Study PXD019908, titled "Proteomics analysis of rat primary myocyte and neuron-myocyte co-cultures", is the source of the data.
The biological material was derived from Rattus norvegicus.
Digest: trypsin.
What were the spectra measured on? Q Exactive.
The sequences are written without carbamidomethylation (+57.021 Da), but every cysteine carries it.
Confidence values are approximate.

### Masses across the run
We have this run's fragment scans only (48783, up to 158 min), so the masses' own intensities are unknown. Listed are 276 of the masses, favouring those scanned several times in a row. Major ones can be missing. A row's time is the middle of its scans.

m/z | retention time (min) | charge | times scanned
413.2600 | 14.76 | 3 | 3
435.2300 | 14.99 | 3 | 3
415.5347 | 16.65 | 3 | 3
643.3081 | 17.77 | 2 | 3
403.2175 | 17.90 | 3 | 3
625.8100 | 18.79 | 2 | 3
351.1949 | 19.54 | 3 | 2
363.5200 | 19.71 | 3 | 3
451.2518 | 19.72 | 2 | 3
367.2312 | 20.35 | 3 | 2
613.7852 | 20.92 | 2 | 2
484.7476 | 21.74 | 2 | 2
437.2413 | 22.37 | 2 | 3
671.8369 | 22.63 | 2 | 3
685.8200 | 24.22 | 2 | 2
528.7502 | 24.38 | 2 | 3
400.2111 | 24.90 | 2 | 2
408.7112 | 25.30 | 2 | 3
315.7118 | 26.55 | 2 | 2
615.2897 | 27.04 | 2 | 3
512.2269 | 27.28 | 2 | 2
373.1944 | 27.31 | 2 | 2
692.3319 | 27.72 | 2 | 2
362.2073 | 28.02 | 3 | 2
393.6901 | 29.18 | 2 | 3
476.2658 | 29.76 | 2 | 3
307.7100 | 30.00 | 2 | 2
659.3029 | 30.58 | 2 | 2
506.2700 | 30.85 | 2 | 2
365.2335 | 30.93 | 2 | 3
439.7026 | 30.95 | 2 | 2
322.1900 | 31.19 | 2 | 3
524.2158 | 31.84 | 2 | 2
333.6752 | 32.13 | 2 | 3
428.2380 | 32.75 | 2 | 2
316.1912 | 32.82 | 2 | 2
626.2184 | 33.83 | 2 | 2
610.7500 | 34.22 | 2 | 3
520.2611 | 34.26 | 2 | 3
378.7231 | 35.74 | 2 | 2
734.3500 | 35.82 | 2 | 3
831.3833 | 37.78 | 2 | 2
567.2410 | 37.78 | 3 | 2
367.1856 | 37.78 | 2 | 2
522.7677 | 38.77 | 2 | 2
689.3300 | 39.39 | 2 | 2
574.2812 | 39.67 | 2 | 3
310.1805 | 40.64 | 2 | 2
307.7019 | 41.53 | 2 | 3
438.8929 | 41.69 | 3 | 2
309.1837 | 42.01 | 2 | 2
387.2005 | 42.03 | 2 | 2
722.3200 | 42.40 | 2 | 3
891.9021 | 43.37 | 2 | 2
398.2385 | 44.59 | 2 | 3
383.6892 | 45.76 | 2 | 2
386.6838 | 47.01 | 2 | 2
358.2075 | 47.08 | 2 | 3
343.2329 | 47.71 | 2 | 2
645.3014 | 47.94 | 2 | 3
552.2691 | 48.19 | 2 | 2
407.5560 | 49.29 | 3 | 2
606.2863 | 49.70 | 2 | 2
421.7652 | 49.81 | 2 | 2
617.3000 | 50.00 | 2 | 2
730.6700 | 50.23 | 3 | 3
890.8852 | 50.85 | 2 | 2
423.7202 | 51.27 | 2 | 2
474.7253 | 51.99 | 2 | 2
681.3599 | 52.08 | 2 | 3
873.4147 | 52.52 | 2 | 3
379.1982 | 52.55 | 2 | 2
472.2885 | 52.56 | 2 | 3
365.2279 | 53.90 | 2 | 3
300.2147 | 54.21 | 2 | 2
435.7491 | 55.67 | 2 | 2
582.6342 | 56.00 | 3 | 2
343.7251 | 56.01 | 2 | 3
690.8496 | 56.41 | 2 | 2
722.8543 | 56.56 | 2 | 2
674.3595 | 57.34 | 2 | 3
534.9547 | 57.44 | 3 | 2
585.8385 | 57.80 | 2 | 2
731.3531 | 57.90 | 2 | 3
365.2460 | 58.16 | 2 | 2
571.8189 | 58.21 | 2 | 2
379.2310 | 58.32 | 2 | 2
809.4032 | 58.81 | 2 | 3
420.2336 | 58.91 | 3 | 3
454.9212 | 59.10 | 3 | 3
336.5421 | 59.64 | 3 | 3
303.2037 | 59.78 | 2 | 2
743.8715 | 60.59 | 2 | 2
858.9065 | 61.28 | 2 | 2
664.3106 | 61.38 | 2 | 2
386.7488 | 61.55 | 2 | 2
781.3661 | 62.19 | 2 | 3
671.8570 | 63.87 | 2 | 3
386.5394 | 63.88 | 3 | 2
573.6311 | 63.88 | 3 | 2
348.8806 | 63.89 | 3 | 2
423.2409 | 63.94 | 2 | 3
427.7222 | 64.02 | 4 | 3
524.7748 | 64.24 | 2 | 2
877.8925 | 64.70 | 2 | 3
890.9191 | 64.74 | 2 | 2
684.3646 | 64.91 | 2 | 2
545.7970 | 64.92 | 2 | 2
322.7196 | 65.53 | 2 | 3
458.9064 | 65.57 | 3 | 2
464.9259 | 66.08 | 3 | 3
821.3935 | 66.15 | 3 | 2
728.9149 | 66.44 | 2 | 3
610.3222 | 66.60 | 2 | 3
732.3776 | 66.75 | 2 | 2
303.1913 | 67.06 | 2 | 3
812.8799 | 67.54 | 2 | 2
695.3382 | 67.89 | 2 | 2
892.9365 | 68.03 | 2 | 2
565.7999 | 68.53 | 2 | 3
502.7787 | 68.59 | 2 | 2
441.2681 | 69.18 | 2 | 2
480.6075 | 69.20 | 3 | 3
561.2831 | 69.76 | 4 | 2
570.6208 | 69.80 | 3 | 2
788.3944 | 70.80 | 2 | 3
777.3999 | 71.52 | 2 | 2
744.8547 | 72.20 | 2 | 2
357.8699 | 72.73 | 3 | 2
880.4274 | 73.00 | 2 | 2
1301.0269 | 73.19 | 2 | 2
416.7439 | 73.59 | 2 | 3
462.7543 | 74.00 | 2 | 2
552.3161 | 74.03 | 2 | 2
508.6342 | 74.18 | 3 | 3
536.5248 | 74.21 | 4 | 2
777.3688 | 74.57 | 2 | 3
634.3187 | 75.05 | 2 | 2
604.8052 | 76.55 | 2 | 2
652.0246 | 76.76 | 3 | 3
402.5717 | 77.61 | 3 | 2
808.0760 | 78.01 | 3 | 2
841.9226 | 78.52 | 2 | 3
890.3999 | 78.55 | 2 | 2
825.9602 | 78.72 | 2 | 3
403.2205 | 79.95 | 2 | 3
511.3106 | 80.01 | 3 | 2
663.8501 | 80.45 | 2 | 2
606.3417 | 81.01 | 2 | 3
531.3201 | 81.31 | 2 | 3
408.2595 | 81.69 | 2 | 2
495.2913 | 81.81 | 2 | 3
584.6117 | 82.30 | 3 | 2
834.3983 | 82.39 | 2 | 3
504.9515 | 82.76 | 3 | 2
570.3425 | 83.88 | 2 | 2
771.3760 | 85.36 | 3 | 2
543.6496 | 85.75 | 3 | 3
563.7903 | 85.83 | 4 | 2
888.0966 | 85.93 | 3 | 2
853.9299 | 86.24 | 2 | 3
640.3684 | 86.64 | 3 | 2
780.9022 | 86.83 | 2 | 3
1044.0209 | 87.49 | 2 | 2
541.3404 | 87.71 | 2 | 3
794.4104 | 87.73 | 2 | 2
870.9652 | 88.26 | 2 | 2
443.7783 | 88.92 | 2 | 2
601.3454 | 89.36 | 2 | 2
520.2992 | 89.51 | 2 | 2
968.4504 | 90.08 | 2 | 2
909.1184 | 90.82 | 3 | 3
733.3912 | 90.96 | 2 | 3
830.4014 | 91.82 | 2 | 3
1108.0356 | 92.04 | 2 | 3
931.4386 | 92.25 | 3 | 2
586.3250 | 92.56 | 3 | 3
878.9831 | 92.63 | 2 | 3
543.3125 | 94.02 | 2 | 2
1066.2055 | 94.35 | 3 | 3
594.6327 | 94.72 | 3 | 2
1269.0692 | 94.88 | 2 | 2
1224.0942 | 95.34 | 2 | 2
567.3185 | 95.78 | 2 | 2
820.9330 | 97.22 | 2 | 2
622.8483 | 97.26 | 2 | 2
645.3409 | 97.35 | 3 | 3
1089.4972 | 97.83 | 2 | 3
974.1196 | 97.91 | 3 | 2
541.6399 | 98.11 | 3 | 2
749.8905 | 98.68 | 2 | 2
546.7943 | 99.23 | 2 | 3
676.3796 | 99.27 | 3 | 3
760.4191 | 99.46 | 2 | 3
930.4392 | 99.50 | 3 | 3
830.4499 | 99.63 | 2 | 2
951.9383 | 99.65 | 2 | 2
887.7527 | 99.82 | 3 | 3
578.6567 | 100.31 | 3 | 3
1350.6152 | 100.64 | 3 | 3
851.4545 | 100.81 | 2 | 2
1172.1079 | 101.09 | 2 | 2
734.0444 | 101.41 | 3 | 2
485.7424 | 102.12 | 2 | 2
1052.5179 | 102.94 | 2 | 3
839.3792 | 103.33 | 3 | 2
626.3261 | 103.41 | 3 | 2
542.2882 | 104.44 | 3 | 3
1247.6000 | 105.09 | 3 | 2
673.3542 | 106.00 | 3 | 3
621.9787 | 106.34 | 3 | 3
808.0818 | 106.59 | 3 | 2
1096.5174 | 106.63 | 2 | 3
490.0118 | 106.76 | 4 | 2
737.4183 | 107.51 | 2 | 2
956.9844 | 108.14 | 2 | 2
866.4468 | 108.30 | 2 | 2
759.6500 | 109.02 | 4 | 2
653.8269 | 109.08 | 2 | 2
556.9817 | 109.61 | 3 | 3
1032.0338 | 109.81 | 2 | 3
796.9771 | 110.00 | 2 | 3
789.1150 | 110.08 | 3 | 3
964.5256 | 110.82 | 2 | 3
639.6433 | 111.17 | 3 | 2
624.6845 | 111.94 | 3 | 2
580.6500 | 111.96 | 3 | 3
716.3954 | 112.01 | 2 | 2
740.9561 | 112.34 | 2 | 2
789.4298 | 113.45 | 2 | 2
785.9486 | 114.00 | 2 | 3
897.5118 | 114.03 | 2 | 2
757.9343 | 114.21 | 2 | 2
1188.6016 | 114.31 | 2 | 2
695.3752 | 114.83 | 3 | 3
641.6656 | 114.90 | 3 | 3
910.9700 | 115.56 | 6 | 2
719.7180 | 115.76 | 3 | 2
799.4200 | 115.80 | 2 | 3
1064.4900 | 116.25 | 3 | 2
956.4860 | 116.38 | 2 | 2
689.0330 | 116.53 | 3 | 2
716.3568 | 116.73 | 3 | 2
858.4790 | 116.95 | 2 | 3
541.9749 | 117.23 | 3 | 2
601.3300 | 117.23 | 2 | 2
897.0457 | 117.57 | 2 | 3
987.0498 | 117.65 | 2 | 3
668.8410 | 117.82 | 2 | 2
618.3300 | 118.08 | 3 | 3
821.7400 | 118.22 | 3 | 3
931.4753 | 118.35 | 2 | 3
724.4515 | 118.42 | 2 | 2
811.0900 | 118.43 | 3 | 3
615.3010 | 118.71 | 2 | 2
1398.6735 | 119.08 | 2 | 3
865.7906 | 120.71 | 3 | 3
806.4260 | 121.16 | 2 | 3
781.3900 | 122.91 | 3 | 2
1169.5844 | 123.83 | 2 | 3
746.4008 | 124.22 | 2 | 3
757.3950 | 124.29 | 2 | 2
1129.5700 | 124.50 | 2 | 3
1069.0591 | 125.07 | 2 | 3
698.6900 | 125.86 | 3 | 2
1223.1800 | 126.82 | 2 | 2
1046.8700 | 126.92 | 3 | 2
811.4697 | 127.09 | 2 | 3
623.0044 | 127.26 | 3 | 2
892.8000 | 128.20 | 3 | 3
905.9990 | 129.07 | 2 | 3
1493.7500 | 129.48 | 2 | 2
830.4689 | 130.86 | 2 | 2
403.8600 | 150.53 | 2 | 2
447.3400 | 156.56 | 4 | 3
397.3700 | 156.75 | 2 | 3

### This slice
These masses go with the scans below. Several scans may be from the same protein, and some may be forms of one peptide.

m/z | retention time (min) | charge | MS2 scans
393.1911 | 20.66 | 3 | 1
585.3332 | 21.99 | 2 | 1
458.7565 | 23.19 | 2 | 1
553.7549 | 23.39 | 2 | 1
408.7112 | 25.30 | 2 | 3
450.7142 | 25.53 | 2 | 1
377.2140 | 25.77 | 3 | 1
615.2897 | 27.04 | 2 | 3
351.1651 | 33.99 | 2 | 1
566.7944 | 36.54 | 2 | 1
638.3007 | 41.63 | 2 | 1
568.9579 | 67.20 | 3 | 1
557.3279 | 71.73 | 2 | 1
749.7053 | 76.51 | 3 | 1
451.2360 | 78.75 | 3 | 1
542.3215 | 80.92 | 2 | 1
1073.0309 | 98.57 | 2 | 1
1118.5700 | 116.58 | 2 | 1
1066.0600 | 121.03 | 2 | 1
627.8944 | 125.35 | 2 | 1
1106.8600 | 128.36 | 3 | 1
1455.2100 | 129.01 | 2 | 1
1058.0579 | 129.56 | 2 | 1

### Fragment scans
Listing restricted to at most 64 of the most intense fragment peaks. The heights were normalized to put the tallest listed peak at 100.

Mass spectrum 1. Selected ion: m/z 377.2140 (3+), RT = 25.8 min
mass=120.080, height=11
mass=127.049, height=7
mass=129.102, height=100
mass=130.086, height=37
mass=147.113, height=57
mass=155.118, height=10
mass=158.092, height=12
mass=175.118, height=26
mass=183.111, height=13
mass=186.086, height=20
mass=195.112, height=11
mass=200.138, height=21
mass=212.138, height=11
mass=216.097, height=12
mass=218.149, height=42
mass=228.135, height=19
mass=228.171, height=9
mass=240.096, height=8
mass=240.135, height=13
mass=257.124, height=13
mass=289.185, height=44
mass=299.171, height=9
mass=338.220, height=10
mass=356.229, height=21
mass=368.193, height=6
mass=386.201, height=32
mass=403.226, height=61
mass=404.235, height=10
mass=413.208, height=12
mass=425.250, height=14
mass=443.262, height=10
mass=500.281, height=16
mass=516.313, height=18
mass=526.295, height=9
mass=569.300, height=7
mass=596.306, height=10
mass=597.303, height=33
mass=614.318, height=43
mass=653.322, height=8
Assignment: KVQSGNINAAK
Assignment confidence: 99%
From: T-complex protein 1 subunit gamma (Cct3, Q6P502)
Peak annotations:
- y1 +K, 147.113
- y2 +A, 218.149
- y3 +A, 289.185
- y4 +N, 403.226
- y5 +I, 516.313
- b2 +KV, 228.171
- b3 +Q, 356.229
- b4 +S, 443.262
- b5 +G, 500.281
- b6 +N, 614.318
- y1-H2O, 129.102
- y1-NH3, 130.086
- y2-H2O, 200.138
- y4-NH3, 386.201
- b3-H2O, 338.220
- b4-H2O, 425.250
- b6-H2O, 596.306
- b6-NH3, 597.303
- NA-CO internal, 158.092
- NA internal, 186.086
- QS internal, 216.097
- VQ internal, 228.135
- NAA internal, 257.124
- INA internal, 299.171

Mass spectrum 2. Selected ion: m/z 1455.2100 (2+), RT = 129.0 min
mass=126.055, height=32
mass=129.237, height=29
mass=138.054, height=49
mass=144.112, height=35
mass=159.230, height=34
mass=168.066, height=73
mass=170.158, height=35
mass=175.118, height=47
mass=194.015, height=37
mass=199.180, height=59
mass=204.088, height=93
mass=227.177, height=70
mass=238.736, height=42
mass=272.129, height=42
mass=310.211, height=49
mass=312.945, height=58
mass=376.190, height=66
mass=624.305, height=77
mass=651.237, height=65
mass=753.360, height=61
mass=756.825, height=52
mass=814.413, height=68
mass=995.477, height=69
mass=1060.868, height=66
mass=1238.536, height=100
Assignment: LLAQTLTDGGVMDELINEELETFNSR with an M+1 precursor
Assignment confidence: 50%
From: Dystrophin (Dmd, P11530), if the peptide is right
Peak annotations:
- y1 +R, 175.118
- y3 +NS, 376.190
- y5 +TF, 624.305
- y6 +E, 753.360
- y8 +EL, 995.477
- b2 +LL, 227.177
- a2, 199.180

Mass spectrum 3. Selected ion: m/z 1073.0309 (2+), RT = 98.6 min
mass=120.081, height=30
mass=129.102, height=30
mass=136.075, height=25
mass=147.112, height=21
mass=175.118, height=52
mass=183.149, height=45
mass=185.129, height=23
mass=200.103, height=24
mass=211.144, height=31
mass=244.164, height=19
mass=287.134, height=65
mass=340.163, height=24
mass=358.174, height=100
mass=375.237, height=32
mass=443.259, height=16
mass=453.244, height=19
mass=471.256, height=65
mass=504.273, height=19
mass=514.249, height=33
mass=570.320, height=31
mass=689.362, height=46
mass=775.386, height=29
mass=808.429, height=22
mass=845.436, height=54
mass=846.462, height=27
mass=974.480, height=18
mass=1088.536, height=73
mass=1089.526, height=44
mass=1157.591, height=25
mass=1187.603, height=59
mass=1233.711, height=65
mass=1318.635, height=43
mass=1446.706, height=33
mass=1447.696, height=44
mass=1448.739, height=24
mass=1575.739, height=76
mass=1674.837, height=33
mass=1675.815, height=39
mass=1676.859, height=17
Assignment: SAQALVEQMVNEGVNAESIR
Assignment confidence: 99%
From: Dystrophin (Dmd, P11530)
Peak annotations:
- y1 +R, 175.118
- y3 +SI, 375.237
- y4 +E, 504.273
- y6 +NA, 689.362
- y8 +GV, 845.436
- y9 +E, 974.480
- y10 +N, 1088.536
- y11 +V, 1187.603
- y12 +M, 1318.635
- y13 +Q, 1446.706
- y14 +E, 1575.739
- y15 +V, 1674.837
- b3 +SAQ, 287.134
- b4 +A, 358.174
- b5 +L, 471.256
- b6 +V, 570.320
- b4-H2O, 340.163
- b5-H2O, 453.244
- a5, 443.259
- AL internal, 185.129
- AQ internal, 200.103

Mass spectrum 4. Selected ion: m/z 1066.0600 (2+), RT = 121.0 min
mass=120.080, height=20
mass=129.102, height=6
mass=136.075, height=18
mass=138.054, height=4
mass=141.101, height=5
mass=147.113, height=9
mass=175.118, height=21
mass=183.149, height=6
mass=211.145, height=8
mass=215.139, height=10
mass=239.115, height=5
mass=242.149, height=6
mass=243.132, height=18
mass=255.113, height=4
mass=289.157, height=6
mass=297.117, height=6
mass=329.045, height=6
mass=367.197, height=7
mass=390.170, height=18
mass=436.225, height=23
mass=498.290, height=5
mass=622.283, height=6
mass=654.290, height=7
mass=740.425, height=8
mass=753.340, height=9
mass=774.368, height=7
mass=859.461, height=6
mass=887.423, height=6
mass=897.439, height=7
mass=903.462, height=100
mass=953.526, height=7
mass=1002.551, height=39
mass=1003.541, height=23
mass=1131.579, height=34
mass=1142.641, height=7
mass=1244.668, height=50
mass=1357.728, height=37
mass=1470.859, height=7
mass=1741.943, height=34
Assignment: LEM(+15.99)PSSLLLEVPALADFNR
Assignment confidence: 99%
From: Dystrophin (Dmd, P11530)
Peak annotations:
- y1 +R, 175.118
- y2 +N, 289.157
- y3 +F, 436.225
- y5 +AD, 622.283
- y8 +PAL, 903.462
- y9 +V, 1002.551
- y10 +E, 1131.579
- y11 +L, 1244.668
- y12 +L, 1357.728
- y13 +L, 1470.859
- y16 +PSS, 1741.943
- b2 +LE, 243.132
- b3 +M(+15.99), 390.170
- b7, 774.368
- a2, 215.139
- PSSLL internal, 498.290
- Imm-F, 120.080

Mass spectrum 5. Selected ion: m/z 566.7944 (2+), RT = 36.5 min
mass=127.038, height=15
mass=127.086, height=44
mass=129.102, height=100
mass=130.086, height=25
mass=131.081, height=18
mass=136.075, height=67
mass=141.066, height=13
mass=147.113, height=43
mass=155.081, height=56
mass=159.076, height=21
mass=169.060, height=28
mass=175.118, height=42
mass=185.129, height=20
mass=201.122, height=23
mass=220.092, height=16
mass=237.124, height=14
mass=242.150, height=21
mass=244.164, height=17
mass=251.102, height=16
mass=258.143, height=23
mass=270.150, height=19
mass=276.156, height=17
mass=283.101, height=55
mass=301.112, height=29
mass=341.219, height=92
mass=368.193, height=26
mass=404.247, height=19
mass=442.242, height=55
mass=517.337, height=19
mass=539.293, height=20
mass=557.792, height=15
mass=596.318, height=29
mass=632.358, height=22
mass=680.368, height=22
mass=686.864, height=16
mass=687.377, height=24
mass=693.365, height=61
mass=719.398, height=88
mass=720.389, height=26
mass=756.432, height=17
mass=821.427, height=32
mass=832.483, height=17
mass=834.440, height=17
Assignment: EGNISDLKEK
Assignment confidence: 99%
From: Dystrophin (Dmd, P11530)
Peak annotations:
- y1 +K, 147.113
- y2 +E, 276.156
- y3 +K, 404.247
- y4 +L, 517.337
- y5 +D, 632.358
- y6 +S, 719.398
- y7 +I, 832.483
- b3 +EGN, 301.112
- y1-H2O, 129.102
- y1-NH3, 130.086
- y2-H2O, 258.143
- b2-H2O, 169.060
- b3-H2O, 283.101
- a2, 159.076
- p-H2O++, 557.792

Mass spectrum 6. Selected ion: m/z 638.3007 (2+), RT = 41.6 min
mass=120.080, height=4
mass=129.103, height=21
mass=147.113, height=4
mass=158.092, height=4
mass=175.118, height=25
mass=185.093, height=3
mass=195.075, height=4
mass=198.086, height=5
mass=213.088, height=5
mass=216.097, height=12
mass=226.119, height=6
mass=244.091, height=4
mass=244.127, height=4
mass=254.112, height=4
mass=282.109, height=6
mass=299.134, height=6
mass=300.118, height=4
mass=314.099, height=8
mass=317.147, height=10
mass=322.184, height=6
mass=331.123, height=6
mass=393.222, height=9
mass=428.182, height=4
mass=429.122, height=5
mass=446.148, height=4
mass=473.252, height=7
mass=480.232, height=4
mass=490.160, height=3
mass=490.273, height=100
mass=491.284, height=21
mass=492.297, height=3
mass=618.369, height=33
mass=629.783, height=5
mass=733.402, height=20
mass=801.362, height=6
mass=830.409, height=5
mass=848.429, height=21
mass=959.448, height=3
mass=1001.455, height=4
Assignment: (-17.03)-QTSQDDKPAFR
Assignment confidence: 99%
From: Caldesmon 1 (Cald1, A0A8I6GCL3)
Peak annotations:
- y1 +R, 175.118
- y2 +F, 322.184
- y3 +A, 393.222
- y4 +P, 490.273
- y5 +K, 618.369
- y6 +D, 733.402
- y7 +D, 848.429
- b2 +(-17.03)-QT, 213.088
- b3 +S, 300.118
- b4 +Q, 428.182
- y1-NH3, 158.092
- y4-NH3, 473.252
- y7-H2O, 830.409
- y8-NH3, 959.448
- y8-NH3++, 480.232
- b2-H2O, 195.075
- b3-H2O, 282.109
- a2, 185.093
- p-NH3++, 629.783
- SQ-H2O internal, 198.086
- SQ internal, 216.097
- QD internal, 244.091
- DK internal, 244.127
- TSQ-H2O internal, 299.134
- TSQ internal, 317.147
- SQD internal, 331.123
- SQDD internal, 446.148
- Imm-F, 120.080

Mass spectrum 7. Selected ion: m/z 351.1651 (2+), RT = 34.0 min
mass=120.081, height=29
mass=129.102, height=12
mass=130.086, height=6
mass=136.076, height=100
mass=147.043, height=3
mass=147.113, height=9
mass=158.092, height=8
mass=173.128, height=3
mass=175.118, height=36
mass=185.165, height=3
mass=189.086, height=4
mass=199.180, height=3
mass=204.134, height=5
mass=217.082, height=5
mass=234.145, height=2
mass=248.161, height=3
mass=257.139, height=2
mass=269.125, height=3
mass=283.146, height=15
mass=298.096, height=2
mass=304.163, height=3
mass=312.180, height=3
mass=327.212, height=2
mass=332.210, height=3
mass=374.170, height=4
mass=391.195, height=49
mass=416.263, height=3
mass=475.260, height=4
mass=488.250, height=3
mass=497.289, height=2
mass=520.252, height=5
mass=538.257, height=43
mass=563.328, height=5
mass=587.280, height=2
Assignment: GGPADER
Assignment confidence: 45%
From: Ab2-427 (Trim24, Q7TP39), if the peptide is right
Peak annotations:
- y1 +R, 175.118
- y2 +E, 304.163
- y5 +PAD, 587.280
- b4, 283.146
- y1-NH3, 158.092

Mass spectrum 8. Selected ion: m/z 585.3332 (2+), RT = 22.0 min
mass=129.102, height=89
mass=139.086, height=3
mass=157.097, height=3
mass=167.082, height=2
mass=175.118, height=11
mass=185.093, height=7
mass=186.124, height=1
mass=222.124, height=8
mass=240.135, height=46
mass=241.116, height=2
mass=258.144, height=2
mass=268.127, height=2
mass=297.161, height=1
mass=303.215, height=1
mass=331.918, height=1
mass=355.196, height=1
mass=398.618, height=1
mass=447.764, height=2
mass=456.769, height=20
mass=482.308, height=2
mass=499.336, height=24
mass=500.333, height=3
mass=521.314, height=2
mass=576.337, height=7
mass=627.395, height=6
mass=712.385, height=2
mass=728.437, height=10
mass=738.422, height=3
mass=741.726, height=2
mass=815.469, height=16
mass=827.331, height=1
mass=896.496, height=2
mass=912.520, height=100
Assignment: EKPSTQPVKR
Assignment confidence: 99%
From: Dystrophin (Dmd, P11530)
Peak annotations:
- y1 +R, 175.118
- y2 +K, 303.215
- y4 +PV, 499.336
- y5 +Q, 627.395
- y6 +T, 728.437
- y7 +S, 815.469
- y8 +P, 912.520
- y8++, 456.769
- b2 +EK, 258.144
- b3 +P, 355.196
- y4-NH3, 482.308
- y8-H2O++, 447.764
- b2-H2O, 240.135
- b2-NH3, 241.116
- p-H2O++, 576.337
- PS-CO internal, 157.097
- PS-H2O internal, 167.082
- PS internal, 185.093

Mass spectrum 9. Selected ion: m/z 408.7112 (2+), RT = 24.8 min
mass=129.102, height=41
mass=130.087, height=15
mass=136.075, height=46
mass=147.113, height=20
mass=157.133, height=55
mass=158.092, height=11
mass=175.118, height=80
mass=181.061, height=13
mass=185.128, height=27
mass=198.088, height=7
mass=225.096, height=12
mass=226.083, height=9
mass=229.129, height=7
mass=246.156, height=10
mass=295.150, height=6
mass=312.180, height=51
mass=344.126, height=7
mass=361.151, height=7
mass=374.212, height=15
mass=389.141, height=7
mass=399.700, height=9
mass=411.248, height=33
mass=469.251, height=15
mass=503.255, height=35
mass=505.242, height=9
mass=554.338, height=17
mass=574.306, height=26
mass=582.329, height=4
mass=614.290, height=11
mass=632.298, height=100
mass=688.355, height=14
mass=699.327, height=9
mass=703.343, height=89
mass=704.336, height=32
Assignment: LAEEQAR
Assignment confidence: 99%
From: a variant or close relative of Caldesmon 1 (Cald1, A0A8I6GCL3)
Peak annotations:
- y1 +R, 175.118
- y2 +A, 246.156
- y3 +Q, 374.212
- y4 +E, 503.255
- y5 +E, 632.298
- y6 +A, 703.343
- b2 +LA, 185.128
- y1-NH3, 158.092
- y2-NH3, 229.129
- y5-H2O, 614.290
- a2, 157.133

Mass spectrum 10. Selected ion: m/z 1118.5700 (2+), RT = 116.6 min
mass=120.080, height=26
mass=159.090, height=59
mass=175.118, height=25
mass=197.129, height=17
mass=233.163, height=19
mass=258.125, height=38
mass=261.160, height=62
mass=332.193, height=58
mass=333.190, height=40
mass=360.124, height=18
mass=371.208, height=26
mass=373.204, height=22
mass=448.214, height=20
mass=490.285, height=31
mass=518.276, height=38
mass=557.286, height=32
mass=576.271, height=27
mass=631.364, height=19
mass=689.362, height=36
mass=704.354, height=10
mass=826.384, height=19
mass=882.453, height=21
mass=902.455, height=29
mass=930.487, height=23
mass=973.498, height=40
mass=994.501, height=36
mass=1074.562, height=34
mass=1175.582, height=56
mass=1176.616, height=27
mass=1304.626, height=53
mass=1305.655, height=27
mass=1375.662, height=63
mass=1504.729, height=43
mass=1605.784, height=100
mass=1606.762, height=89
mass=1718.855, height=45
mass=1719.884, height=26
Assignment: FLAWITEAETTANVLQDASR
Assignment confidence: 90%
From: Dystrophin (Dmd, P11530)
Peak annotations:
- y1 +R, 175.118
- y3 +AS, 333.190
- y4 +D, 448.214
- y5 +Q, 576.271
- y6 +L, 689.362
- y8 +NV, 902.455
- y9 +A, 973.498
- y10 +T, 1074.562
- y11 +T, 1175.582
- y12 +E, 1304.626
- y13 +A, 1375.662
- y14 +E, 1504.729
- y15 +T, 1605.784
- y16 +I, 1718.855
- b2 +FL, 261.160
- b3 +A, 332.193
- b4 +W, 518.276
- b5 +I, 631.364
- a2, 233.163
- AW internal, 258.125
- LAW internal, 371.208
- Imm-F, 120.080
- Imm-W, 159.090

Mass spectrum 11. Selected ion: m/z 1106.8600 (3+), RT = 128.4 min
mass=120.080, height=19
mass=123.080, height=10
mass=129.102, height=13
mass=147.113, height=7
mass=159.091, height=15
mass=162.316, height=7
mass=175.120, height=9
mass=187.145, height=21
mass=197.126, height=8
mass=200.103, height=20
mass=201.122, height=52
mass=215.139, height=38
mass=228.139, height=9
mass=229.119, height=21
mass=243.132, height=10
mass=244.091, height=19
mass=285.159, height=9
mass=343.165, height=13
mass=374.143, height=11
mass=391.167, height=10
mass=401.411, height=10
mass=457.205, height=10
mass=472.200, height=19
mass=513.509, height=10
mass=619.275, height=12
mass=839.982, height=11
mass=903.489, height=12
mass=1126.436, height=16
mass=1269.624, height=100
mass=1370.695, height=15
Assignment: DLNEFVSWLEEADNIATTPPGDEEQLKEK with an M+1 precursor
Assignment confidence: 80%
Other possibilities: DLNEFVSWLEEADN(+0.98)IATTPPGDEEQLKEK (5%)
Either deamidation, or the instrument picked a heavier isotope.
From: Dystrophin (Dmd, P11530)
Peak annotations (best match):
- y1 +K, 147.113
- y7, 903.489
- y11, 1269.624
- y12 +T, 1370.695
- b2 +DL, 229.119
- b3 +N, 343.165
- b4 +E, 472.200
- b5 +F, 619.275
- y1-H2O, 129.102
- a2, 201.122
- NE internal, 244.091
- Imm-F, 120.080
- Imm-W, 159.091

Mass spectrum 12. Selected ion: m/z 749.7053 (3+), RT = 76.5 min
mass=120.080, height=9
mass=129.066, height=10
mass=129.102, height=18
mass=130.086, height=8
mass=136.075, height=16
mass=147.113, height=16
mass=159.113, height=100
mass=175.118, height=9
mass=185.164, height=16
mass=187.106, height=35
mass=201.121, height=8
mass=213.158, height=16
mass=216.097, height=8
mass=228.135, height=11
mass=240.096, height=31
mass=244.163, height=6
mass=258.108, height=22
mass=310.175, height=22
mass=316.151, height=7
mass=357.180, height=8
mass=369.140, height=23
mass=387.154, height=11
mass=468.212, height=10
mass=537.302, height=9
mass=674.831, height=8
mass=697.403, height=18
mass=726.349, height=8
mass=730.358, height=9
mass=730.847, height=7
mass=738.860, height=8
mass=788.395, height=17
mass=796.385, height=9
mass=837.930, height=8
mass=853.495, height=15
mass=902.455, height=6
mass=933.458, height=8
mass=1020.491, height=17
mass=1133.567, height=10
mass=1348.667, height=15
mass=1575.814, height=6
Assignment: SVEQEVVQSQLSHCVNLYK
Assignment confidence: 99%
From: Dystrophin (Dmd, P11530)
Peak annotations:
- y1 +K, 147.113
- y2 +Y, 310.175
- y4 +NL, 537.302
- y7 +HCV, 933.458
- y8 +S, 1020.491
- y9 +L, 1133.567
- y11 +SQ, 1348.667
- y11++, 674.831
- y12++ +Q, 738.860
- y13 +V, 1575.814
- y13++, 788.395
- y14++ +V, 837.930
- y15++ +E, 902.455
- b2 +SV, 187.106
- b3 +E, 316.151
- b13++, 726.349
- y1-H2O, 129.102
- y1-NH3, 130.086
- y12-NH3++, 730.358
- a2, 159.113
- LS internal, 201.121
- QS internal, 216.097
- VQ internal, 228.135
- EQ-H2O internal, 240.096
- EQ internal, 258.108
- Imm-Y, 136.075

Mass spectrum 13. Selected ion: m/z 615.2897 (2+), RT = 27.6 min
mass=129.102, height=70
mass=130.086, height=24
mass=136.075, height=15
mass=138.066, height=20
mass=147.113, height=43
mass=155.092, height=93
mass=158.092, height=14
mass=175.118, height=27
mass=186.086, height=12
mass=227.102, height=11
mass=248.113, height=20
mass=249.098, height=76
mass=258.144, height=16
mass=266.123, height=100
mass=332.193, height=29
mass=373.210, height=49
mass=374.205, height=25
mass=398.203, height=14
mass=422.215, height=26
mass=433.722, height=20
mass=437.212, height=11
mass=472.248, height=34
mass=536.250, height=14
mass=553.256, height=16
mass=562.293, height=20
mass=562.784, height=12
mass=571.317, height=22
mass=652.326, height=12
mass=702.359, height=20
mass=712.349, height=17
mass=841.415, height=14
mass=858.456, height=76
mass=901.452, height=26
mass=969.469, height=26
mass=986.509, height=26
Assignment: unknown

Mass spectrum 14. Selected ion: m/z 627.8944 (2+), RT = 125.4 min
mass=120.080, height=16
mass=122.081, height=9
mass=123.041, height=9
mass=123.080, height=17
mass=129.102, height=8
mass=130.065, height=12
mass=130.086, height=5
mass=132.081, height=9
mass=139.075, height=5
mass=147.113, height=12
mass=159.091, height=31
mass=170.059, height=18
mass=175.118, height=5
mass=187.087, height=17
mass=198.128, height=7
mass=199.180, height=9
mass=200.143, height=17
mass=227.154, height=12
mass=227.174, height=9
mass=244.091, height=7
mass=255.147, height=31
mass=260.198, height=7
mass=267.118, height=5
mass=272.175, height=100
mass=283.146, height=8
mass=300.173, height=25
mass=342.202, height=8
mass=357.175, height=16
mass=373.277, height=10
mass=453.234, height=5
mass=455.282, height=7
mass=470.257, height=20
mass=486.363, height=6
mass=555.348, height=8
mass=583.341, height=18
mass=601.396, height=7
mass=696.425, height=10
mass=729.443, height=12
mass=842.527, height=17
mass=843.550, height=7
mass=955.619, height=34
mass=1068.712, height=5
Assignment: WILLQDILLK
Assignment confidence: 99%
From: Dystrophin (Dmd, P11530)
Peak annotations:
- y1 +K, 147.113
- y2 +L, 260.198
- y3 +L, 373.277
- y4 +I, 486.363
- y5 +D, 601.396
- y6 +Q, 729.443
- y7 +L, 842.527
- y8 +L, 955.619
- y9 +I, 1068.712
- b2 +WI, 300.173
- y1-H2O, 129.102
- y1-NH3, 130.086
- a2, 272.175
- IL-CO internal, 199.180
- IL internal, 227.174
- QD internal, 244.091
- DIL internal, 342.202
- LQD internal, 357.175
- LLQD internal, 470.257
- Imm-W, 159.091

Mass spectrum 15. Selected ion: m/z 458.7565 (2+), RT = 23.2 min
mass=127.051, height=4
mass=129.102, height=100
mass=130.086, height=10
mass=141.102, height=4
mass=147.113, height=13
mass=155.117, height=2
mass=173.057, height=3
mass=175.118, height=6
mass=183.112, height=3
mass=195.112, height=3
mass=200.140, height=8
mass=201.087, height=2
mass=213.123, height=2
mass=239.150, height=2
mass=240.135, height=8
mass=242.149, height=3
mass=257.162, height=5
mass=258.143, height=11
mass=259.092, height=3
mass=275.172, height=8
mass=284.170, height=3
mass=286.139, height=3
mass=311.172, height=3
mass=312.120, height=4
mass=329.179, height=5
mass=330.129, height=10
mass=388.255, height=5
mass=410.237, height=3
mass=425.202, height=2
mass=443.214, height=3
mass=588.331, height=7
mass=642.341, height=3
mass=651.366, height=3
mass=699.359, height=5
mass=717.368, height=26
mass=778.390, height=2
Assignment: AKEEALQK
Assignment confidence: 99%
From: Dystrophin (Dmd, P11530)
Peak annotations:
- y1 +K, 147.113
- y2 +Q, 275.172
- y3 +L, 388.255
- y5 +EA, 588.331
- y6 +E, 717.368
- b2 +AK, 200.140
- b3 +E, 329.179
- b6 +EAL, 642.341
- y1-H2O, 129.102
- y1-NH3, 130.086
- y2-H2O, 257.162
- y2-NH3, 258.143
- y6-H2O, 699.359
- b2-NH3, 183.112
- b3-H2O, 311.172
- EEA-H2O internal, 312.120
- EEA internal, 330.129
- EEAL internal, 443.214

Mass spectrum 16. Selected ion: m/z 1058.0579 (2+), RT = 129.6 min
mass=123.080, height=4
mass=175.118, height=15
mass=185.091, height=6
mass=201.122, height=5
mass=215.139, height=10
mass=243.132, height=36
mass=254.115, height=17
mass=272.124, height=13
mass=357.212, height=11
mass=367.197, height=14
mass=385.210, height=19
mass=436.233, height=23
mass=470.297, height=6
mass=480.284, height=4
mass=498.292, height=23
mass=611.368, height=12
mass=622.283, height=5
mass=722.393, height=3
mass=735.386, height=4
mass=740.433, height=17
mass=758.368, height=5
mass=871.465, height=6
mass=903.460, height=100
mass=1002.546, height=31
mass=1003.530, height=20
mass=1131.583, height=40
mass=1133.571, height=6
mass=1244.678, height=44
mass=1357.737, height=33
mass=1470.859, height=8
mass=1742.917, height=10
Compared with scan 4, the neutral mass is about 16.00 Da lighter. Recurring here: that scan's y3, y5, y8, y9, y10, y11, y12 and y13. Moved by the same mass: that scan's b7 to 758.368.
Assignment: LEMPSSLLLEVPALADFNR
Assignment confidence: 99%
From: Dystrophin (Dmd, P11530)
Peak annotations:
- y1 +R, 175.118
- y3 +FN, 436.233
- y5 +AD, 622.283
- y6 +L, 735.386
- y8 +PA, 903.460
- y9 +V, 1002.546
- y10 +E, 1131.583
- y11 +L, 1244.678
- y12 +L, 1357.737
- y13 +L, 1470.859
- b2 +LE, 243.132
- b7, 758.368
- b8 +L, 871.465
- a2, 215.139
- PS internal, 185.091
- SL internal, 201.122
- PSS-H2O internal, 254.115
- PSS internal, 272.124
- PSSL internal, 385.210
- PSSLL internal, 498.292

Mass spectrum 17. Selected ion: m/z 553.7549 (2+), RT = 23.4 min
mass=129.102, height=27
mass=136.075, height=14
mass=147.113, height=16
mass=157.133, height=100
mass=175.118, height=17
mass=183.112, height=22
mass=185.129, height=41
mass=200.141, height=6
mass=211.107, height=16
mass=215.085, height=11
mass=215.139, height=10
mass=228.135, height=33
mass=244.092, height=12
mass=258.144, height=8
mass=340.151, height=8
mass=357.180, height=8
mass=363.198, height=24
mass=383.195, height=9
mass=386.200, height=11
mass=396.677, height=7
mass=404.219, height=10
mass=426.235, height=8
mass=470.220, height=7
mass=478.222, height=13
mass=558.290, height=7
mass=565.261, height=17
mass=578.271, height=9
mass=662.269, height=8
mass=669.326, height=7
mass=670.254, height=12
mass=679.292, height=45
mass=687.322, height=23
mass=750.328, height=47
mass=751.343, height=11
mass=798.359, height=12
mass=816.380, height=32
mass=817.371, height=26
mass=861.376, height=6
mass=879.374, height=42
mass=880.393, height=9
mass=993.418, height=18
Assignment: LNEANSDTSR
Assignment confidence: 99%
From: Ran-binding protein 3 (Ranbp3, A0A8I5ZVI9)
Peak annotations:
- y1 +R, 175.118
- y3 +TS, 363.198
- y4 +D, 478.222
- y5 +S, 565.261
- y6 +N, 679.292
- y6++, 340.151
- y7 +A, 750.328
- y8 +E, 879.374
- y9 +N, 993.418
- b2 +LN, 228.135
- b3 +E, 357.180
- y6-NH3, 662.269
- y8-H2O, 861.376
- b2-NH3, 211.107
- a2, 200.141
- NE internal, 244.092

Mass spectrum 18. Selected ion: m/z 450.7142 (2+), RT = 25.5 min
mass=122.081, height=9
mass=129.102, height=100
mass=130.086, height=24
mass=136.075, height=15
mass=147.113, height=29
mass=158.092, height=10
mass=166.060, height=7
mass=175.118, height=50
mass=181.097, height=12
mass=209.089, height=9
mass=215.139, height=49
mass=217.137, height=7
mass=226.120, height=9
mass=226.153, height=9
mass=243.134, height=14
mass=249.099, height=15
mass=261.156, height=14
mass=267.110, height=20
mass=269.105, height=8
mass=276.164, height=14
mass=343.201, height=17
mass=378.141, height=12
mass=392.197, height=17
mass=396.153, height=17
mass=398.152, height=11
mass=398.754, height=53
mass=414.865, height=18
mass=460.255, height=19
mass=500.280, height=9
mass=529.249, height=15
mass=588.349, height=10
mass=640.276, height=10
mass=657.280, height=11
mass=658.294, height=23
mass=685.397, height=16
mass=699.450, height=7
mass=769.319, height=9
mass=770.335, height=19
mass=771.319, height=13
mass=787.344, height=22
Assignment: LEEHMNK
Assignment confidence: 99%
From: Dystrophin (Dmd, P11530)
Peak annotations:
- y1 +K, 147.113
- y2 +N, 261.156
- y3 +M, 392.197
- y5 +EH, 658.294
- y6 +E, 787.344
- b2 +LE, 243.134
- b5 +EHM, 640.276
- y1-H2O, 129.102
- y1-NH3, 130.086
- a2, 215.139
- EEH-H2O internal, 378.141
- EEH internal, 396.153
- EHM internal, 398.152

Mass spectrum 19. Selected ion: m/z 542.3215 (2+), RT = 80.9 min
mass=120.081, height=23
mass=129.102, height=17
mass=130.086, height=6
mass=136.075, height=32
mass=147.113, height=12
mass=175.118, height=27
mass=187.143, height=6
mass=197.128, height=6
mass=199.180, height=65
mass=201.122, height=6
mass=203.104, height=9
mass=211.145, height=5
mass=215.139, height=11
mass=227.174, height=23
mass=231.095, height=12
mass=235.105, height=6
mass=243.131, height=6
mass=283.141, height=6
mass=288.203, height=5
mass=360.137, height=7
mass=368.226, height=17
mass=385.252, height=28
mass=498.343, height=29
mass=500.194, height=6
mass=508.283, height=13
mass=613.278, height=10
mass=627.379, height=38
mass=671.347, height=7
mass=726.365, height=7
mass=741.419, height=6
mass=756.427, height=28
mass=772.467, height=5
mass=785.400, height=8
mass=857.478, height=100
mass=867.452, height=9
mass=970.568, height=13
Assignment: LLTEELPLR
Assignment confidence: 99%
From: Dystrophin (Dmd, P11530)
Peak annotations:
- y1 +R, 175.118
- y2 +L, 288.203
- y3 +P, 385.252
- y4 +L, 498.343
- y5 +E, 627.379
- y6 +E, 756.427
- y7 +T, 857.478
- y8 +L, 970.568
- b2 +LL, 227.174
- y3-NH3, 368.226
- a2, 199.180
- LT-CO internal, 187.143
- LT-H2O internal, 197.128
- TE-CO internal, 203.104
- LP internal, 211.145
- LT internal, 215.139
- TE internal, 231.095
- TEE internal, 360.137

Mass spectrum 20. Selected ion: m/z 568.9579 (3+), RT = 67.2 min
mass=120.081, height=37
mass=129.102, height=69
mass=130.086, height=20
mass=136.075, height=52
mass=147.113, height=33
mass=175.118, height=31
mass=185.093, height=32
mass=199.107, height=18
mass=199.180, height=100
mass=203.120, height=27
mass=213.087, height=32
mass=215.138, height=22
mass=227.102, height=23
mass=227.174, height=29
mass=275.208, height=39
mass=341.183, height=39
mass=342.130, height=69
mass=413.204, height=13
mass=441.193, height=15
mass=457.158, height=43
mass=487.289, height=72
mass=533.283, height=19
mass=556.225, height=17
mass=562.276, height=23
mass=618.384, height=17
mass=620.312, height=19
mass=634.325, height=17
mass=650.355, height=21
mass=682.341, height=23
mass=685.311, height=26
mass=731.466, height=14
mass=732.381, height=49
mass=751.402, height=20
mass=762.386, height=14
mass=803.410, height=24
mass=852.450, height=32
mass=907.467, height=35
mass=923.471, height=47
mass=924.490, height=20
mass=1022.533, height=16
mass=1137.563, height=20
Assignment: LLDPEDVATTYPDKK
Assignment confidence: 99%
From: Dystrophin (Dmd, P11530)
Peak annotations:
- y1 +K, 147.113
- y2 +K, 275.208
- y4 +PD, 487.289
- y5 +Y, 650.355
- y6 +T, 751.402
- y7 +T, 852.450
- y8 +A, 923.471
- y9 +V, 1022.533
- y10 +D, 1137.563
- y12++ +PE, 682.341
- b2 +LL, 227.174
- y1-H2O, 129.102
- y1-NH3, 130.086
- a2, 199.180
- DP-CO internal, 185.093
- PE-CO internal, 199.107
- DP internal, 213.087
- PE internal, 227.102
- PDK internal, 341.183
- DPE internal, 342.130
- DPED internal, 457.158
- Imm-Y, 136.075

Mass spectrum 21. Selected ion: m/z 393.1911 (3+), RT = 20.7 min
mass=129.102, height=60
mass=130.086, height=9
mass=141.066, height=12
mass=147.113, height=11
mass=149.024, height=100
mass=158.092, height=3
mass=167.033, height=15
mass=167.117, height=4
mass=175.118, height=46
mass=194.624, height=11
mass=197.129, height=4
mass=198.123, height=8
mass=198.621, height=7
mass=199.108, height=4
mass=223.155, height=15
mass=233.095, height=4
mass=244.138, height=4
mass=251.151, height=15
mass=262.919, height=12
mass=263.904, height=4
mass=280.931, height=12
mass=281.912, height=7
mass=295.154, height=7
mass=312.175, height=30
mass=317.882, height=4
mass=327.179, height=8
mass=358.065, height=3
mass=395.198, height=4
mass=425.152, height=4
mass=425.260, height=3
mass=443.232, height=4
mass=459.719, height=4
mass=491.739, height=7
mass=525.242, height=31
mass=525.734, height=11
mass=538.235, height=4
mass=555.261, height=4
Assignment: KMEAEERER
Assignment confidence: 99%
From: Caldesmon 1 (Cald1, A0A8I6GCL3)
Peak annotations:
- y1 +R, 175.118
- y4++ +ERE, 295.154
- y6++ +AE, 395.198
- y7++ +E, 459.719
- y8++ +M, 525.242
- y1-NH3, 158.092
- y3-NH3, 443.232

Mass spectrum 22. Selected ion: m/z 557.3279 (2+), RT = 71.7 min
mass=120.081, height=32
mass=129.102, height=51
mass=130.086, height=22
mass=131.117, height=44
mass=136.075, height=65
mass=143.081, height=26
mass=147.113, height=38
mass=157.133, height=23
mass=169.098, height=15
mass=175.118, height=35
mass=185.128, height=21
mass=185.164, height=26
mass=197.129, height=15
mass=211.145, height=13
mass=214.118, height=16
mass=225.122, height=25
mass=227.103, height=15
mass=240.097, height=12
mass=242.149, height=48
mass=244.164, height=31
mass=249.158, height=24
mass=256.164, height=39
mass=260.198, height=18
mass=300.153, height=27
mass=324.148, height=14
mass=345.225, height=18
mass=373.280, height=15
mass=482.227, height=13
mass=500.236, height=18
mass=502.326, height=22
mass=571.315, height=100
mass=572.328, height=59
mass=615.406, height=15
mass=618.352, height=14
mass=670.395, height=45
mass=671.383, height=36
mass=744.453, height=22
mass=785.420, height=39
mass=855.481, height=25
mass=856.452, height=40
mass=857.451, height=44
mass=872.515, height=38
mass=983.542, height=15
Assignment: LQQEIEILK
Assignment confidence: 99%
From: Coiled-coil domain-containing protein 93 (Ccdc93, Q5BJT7)
Peak annotations:
- y1 +K, 147.113
- y2 +L, 260.198
- y3 +I, 373.280
- y4 +E, 502.326
- y5 +I, 615.406
- y6 +E, 744.453
- y7 +Q, 872.515
- b2 +LQ, 242.149
- y1-H2O, 129.102
- y1-NH3, 130.086
- y7-NH3, 855.481
- y8-NH3, 983.542
- b2-NH3, 225.122
- b4-NH3, 482.227
- QEIE internal, 500.236
Probably co-isolated: AALADVPELGR, 2+, precursor 556.31. Ions: b2 143.081, y1 175.118, b3 256.164, y3 345.225, y7 785.420, y8 856.452

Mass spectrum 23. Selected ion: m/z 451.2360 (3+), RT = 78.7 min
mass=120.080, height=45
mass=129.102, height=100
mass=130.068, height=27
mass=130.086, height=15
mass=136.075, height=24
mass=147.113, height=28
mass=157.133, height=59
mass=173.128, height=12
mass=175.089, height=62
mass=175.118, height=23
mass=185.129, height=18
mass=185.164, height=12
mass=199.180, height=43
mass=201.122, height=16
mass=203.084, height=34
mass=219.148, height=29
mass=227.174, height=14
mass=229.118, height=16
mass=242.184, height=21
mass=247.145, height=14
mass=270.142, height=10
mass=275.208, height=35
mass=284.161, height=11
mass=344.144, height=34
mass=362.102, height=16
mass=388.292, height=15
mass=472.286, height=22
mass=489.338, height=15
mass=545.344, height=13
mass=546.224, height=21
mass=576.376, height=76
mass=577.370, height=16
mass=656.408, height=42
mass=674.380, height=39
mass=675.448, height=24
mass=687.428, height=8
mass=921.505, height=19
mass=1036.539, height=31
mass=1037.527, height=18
Assignment: MALDDMVSTLKK
Assignment confidence: 99%
From: T-complex protein 1 subunit gamma (Cct3, Q6P502)
Peak annotations:
- y1 +K, 147.113
- y2 +K, 275.208
- y3 +L, 388.292
- y4 +T, 489.338
- y5 +S, 576.376
- y6 +V, 675.448
- y8 +DM, 921.505
- y9 +D, 1036.539
- b2 +MA, 203.084
- b5 +LDD, 546.224
- y1-H2O, 129.102
- y1-NH3, 130.086
- a2, 175.089
- LDD internal, 344.144
- DDM internal, 362.102

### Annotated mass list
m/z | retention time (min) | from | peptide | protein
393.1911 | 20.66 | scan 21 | KMEAEERER | Cald1
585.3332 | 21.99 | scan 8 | EKPSTQPVKR | Dmd
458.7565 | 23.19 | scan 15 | AKEEALQK | Dmd
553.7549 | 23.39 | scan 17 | LNEANSDTSR | Ranbp3
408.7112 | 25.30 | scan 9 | LAEEQAR | a variant or close relative of Cald1
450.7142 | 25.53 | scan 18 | LEEHMNK | Dmd
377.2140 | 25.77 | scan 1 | KVQSGNINAAK | Cct3
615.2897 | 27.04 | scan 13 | not assigned | -
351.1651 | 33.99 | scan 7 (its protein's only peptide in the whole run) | GGPADER (only a guess) | Trim24, if the peptide is right (rests on one peptide)
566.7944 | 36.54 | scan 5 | EGNISDLKEK | Dmd
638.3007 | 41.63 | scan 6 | (-17.03)-QTSQDDKPAFR | Cald1
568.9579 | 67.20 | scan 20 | LLDPEDVATTYPDKK | Dmd
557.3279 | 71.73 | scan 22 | LQQEIEILK | Ccdc93
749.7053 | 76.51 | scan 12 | SVEQEVVQSQLSHCVNLYK | Dmd
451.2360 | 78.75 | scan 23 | MALDDMVSTLKK | Cct3
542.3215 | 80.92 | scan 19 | LLTEELPLR | Dmd
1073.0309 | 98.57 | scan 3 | SAQALVEQMVNEGVNAESIR | Dmd
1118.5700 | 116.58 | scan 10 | FLAWITEAETTANVLQDASR | Dmd
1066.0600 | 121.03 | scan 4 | LEM(+15.99)PSSLLLEVPALADFNR | Dmd
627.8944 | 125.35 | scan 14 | WILLQDILLK | Dmd
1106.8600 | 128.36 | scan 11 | DLNEFVSWLEEADNIATTPPGDEEQLKEK with an M+1 precursor (uncertain) | Dmd
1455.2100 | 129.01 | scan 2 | LLAQTLTDGGVMDELINEELETFNSR with an M+1 precursor (uncertain) | Dmd, if the peptide is right
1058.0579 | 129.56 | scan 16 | LEMPSSLLLEVPALADFNR | Dmd

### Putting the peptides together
- Scans 1 and 23: 2 peptides of T-complex protein 1 subunit gamma (Cct3, Q6P502). These scans cover residues 21-31 and 128-139 of its 545 residues.
- Scans 3, 4, 5, 8, 10, 11, 12, 14, 15, 16, 18, 19 and 20: 12 peptides of Dystrophin (Dmd, P11530). These scans cover residues 212-226, 552-561, 754-763, 784-803, 1044-1050, 1204-1211, 1493-1511, 2220-2248, 2254-2262, 2384-2393, 2451-2469 and 2693-2712 of its 3677 residues. Scan 2 may belong here too.
- Scans 6, 9 and 21: 3 peptides of Caldesmon 1 (Cald1, A0A8I6GCL3) or of its close relatives.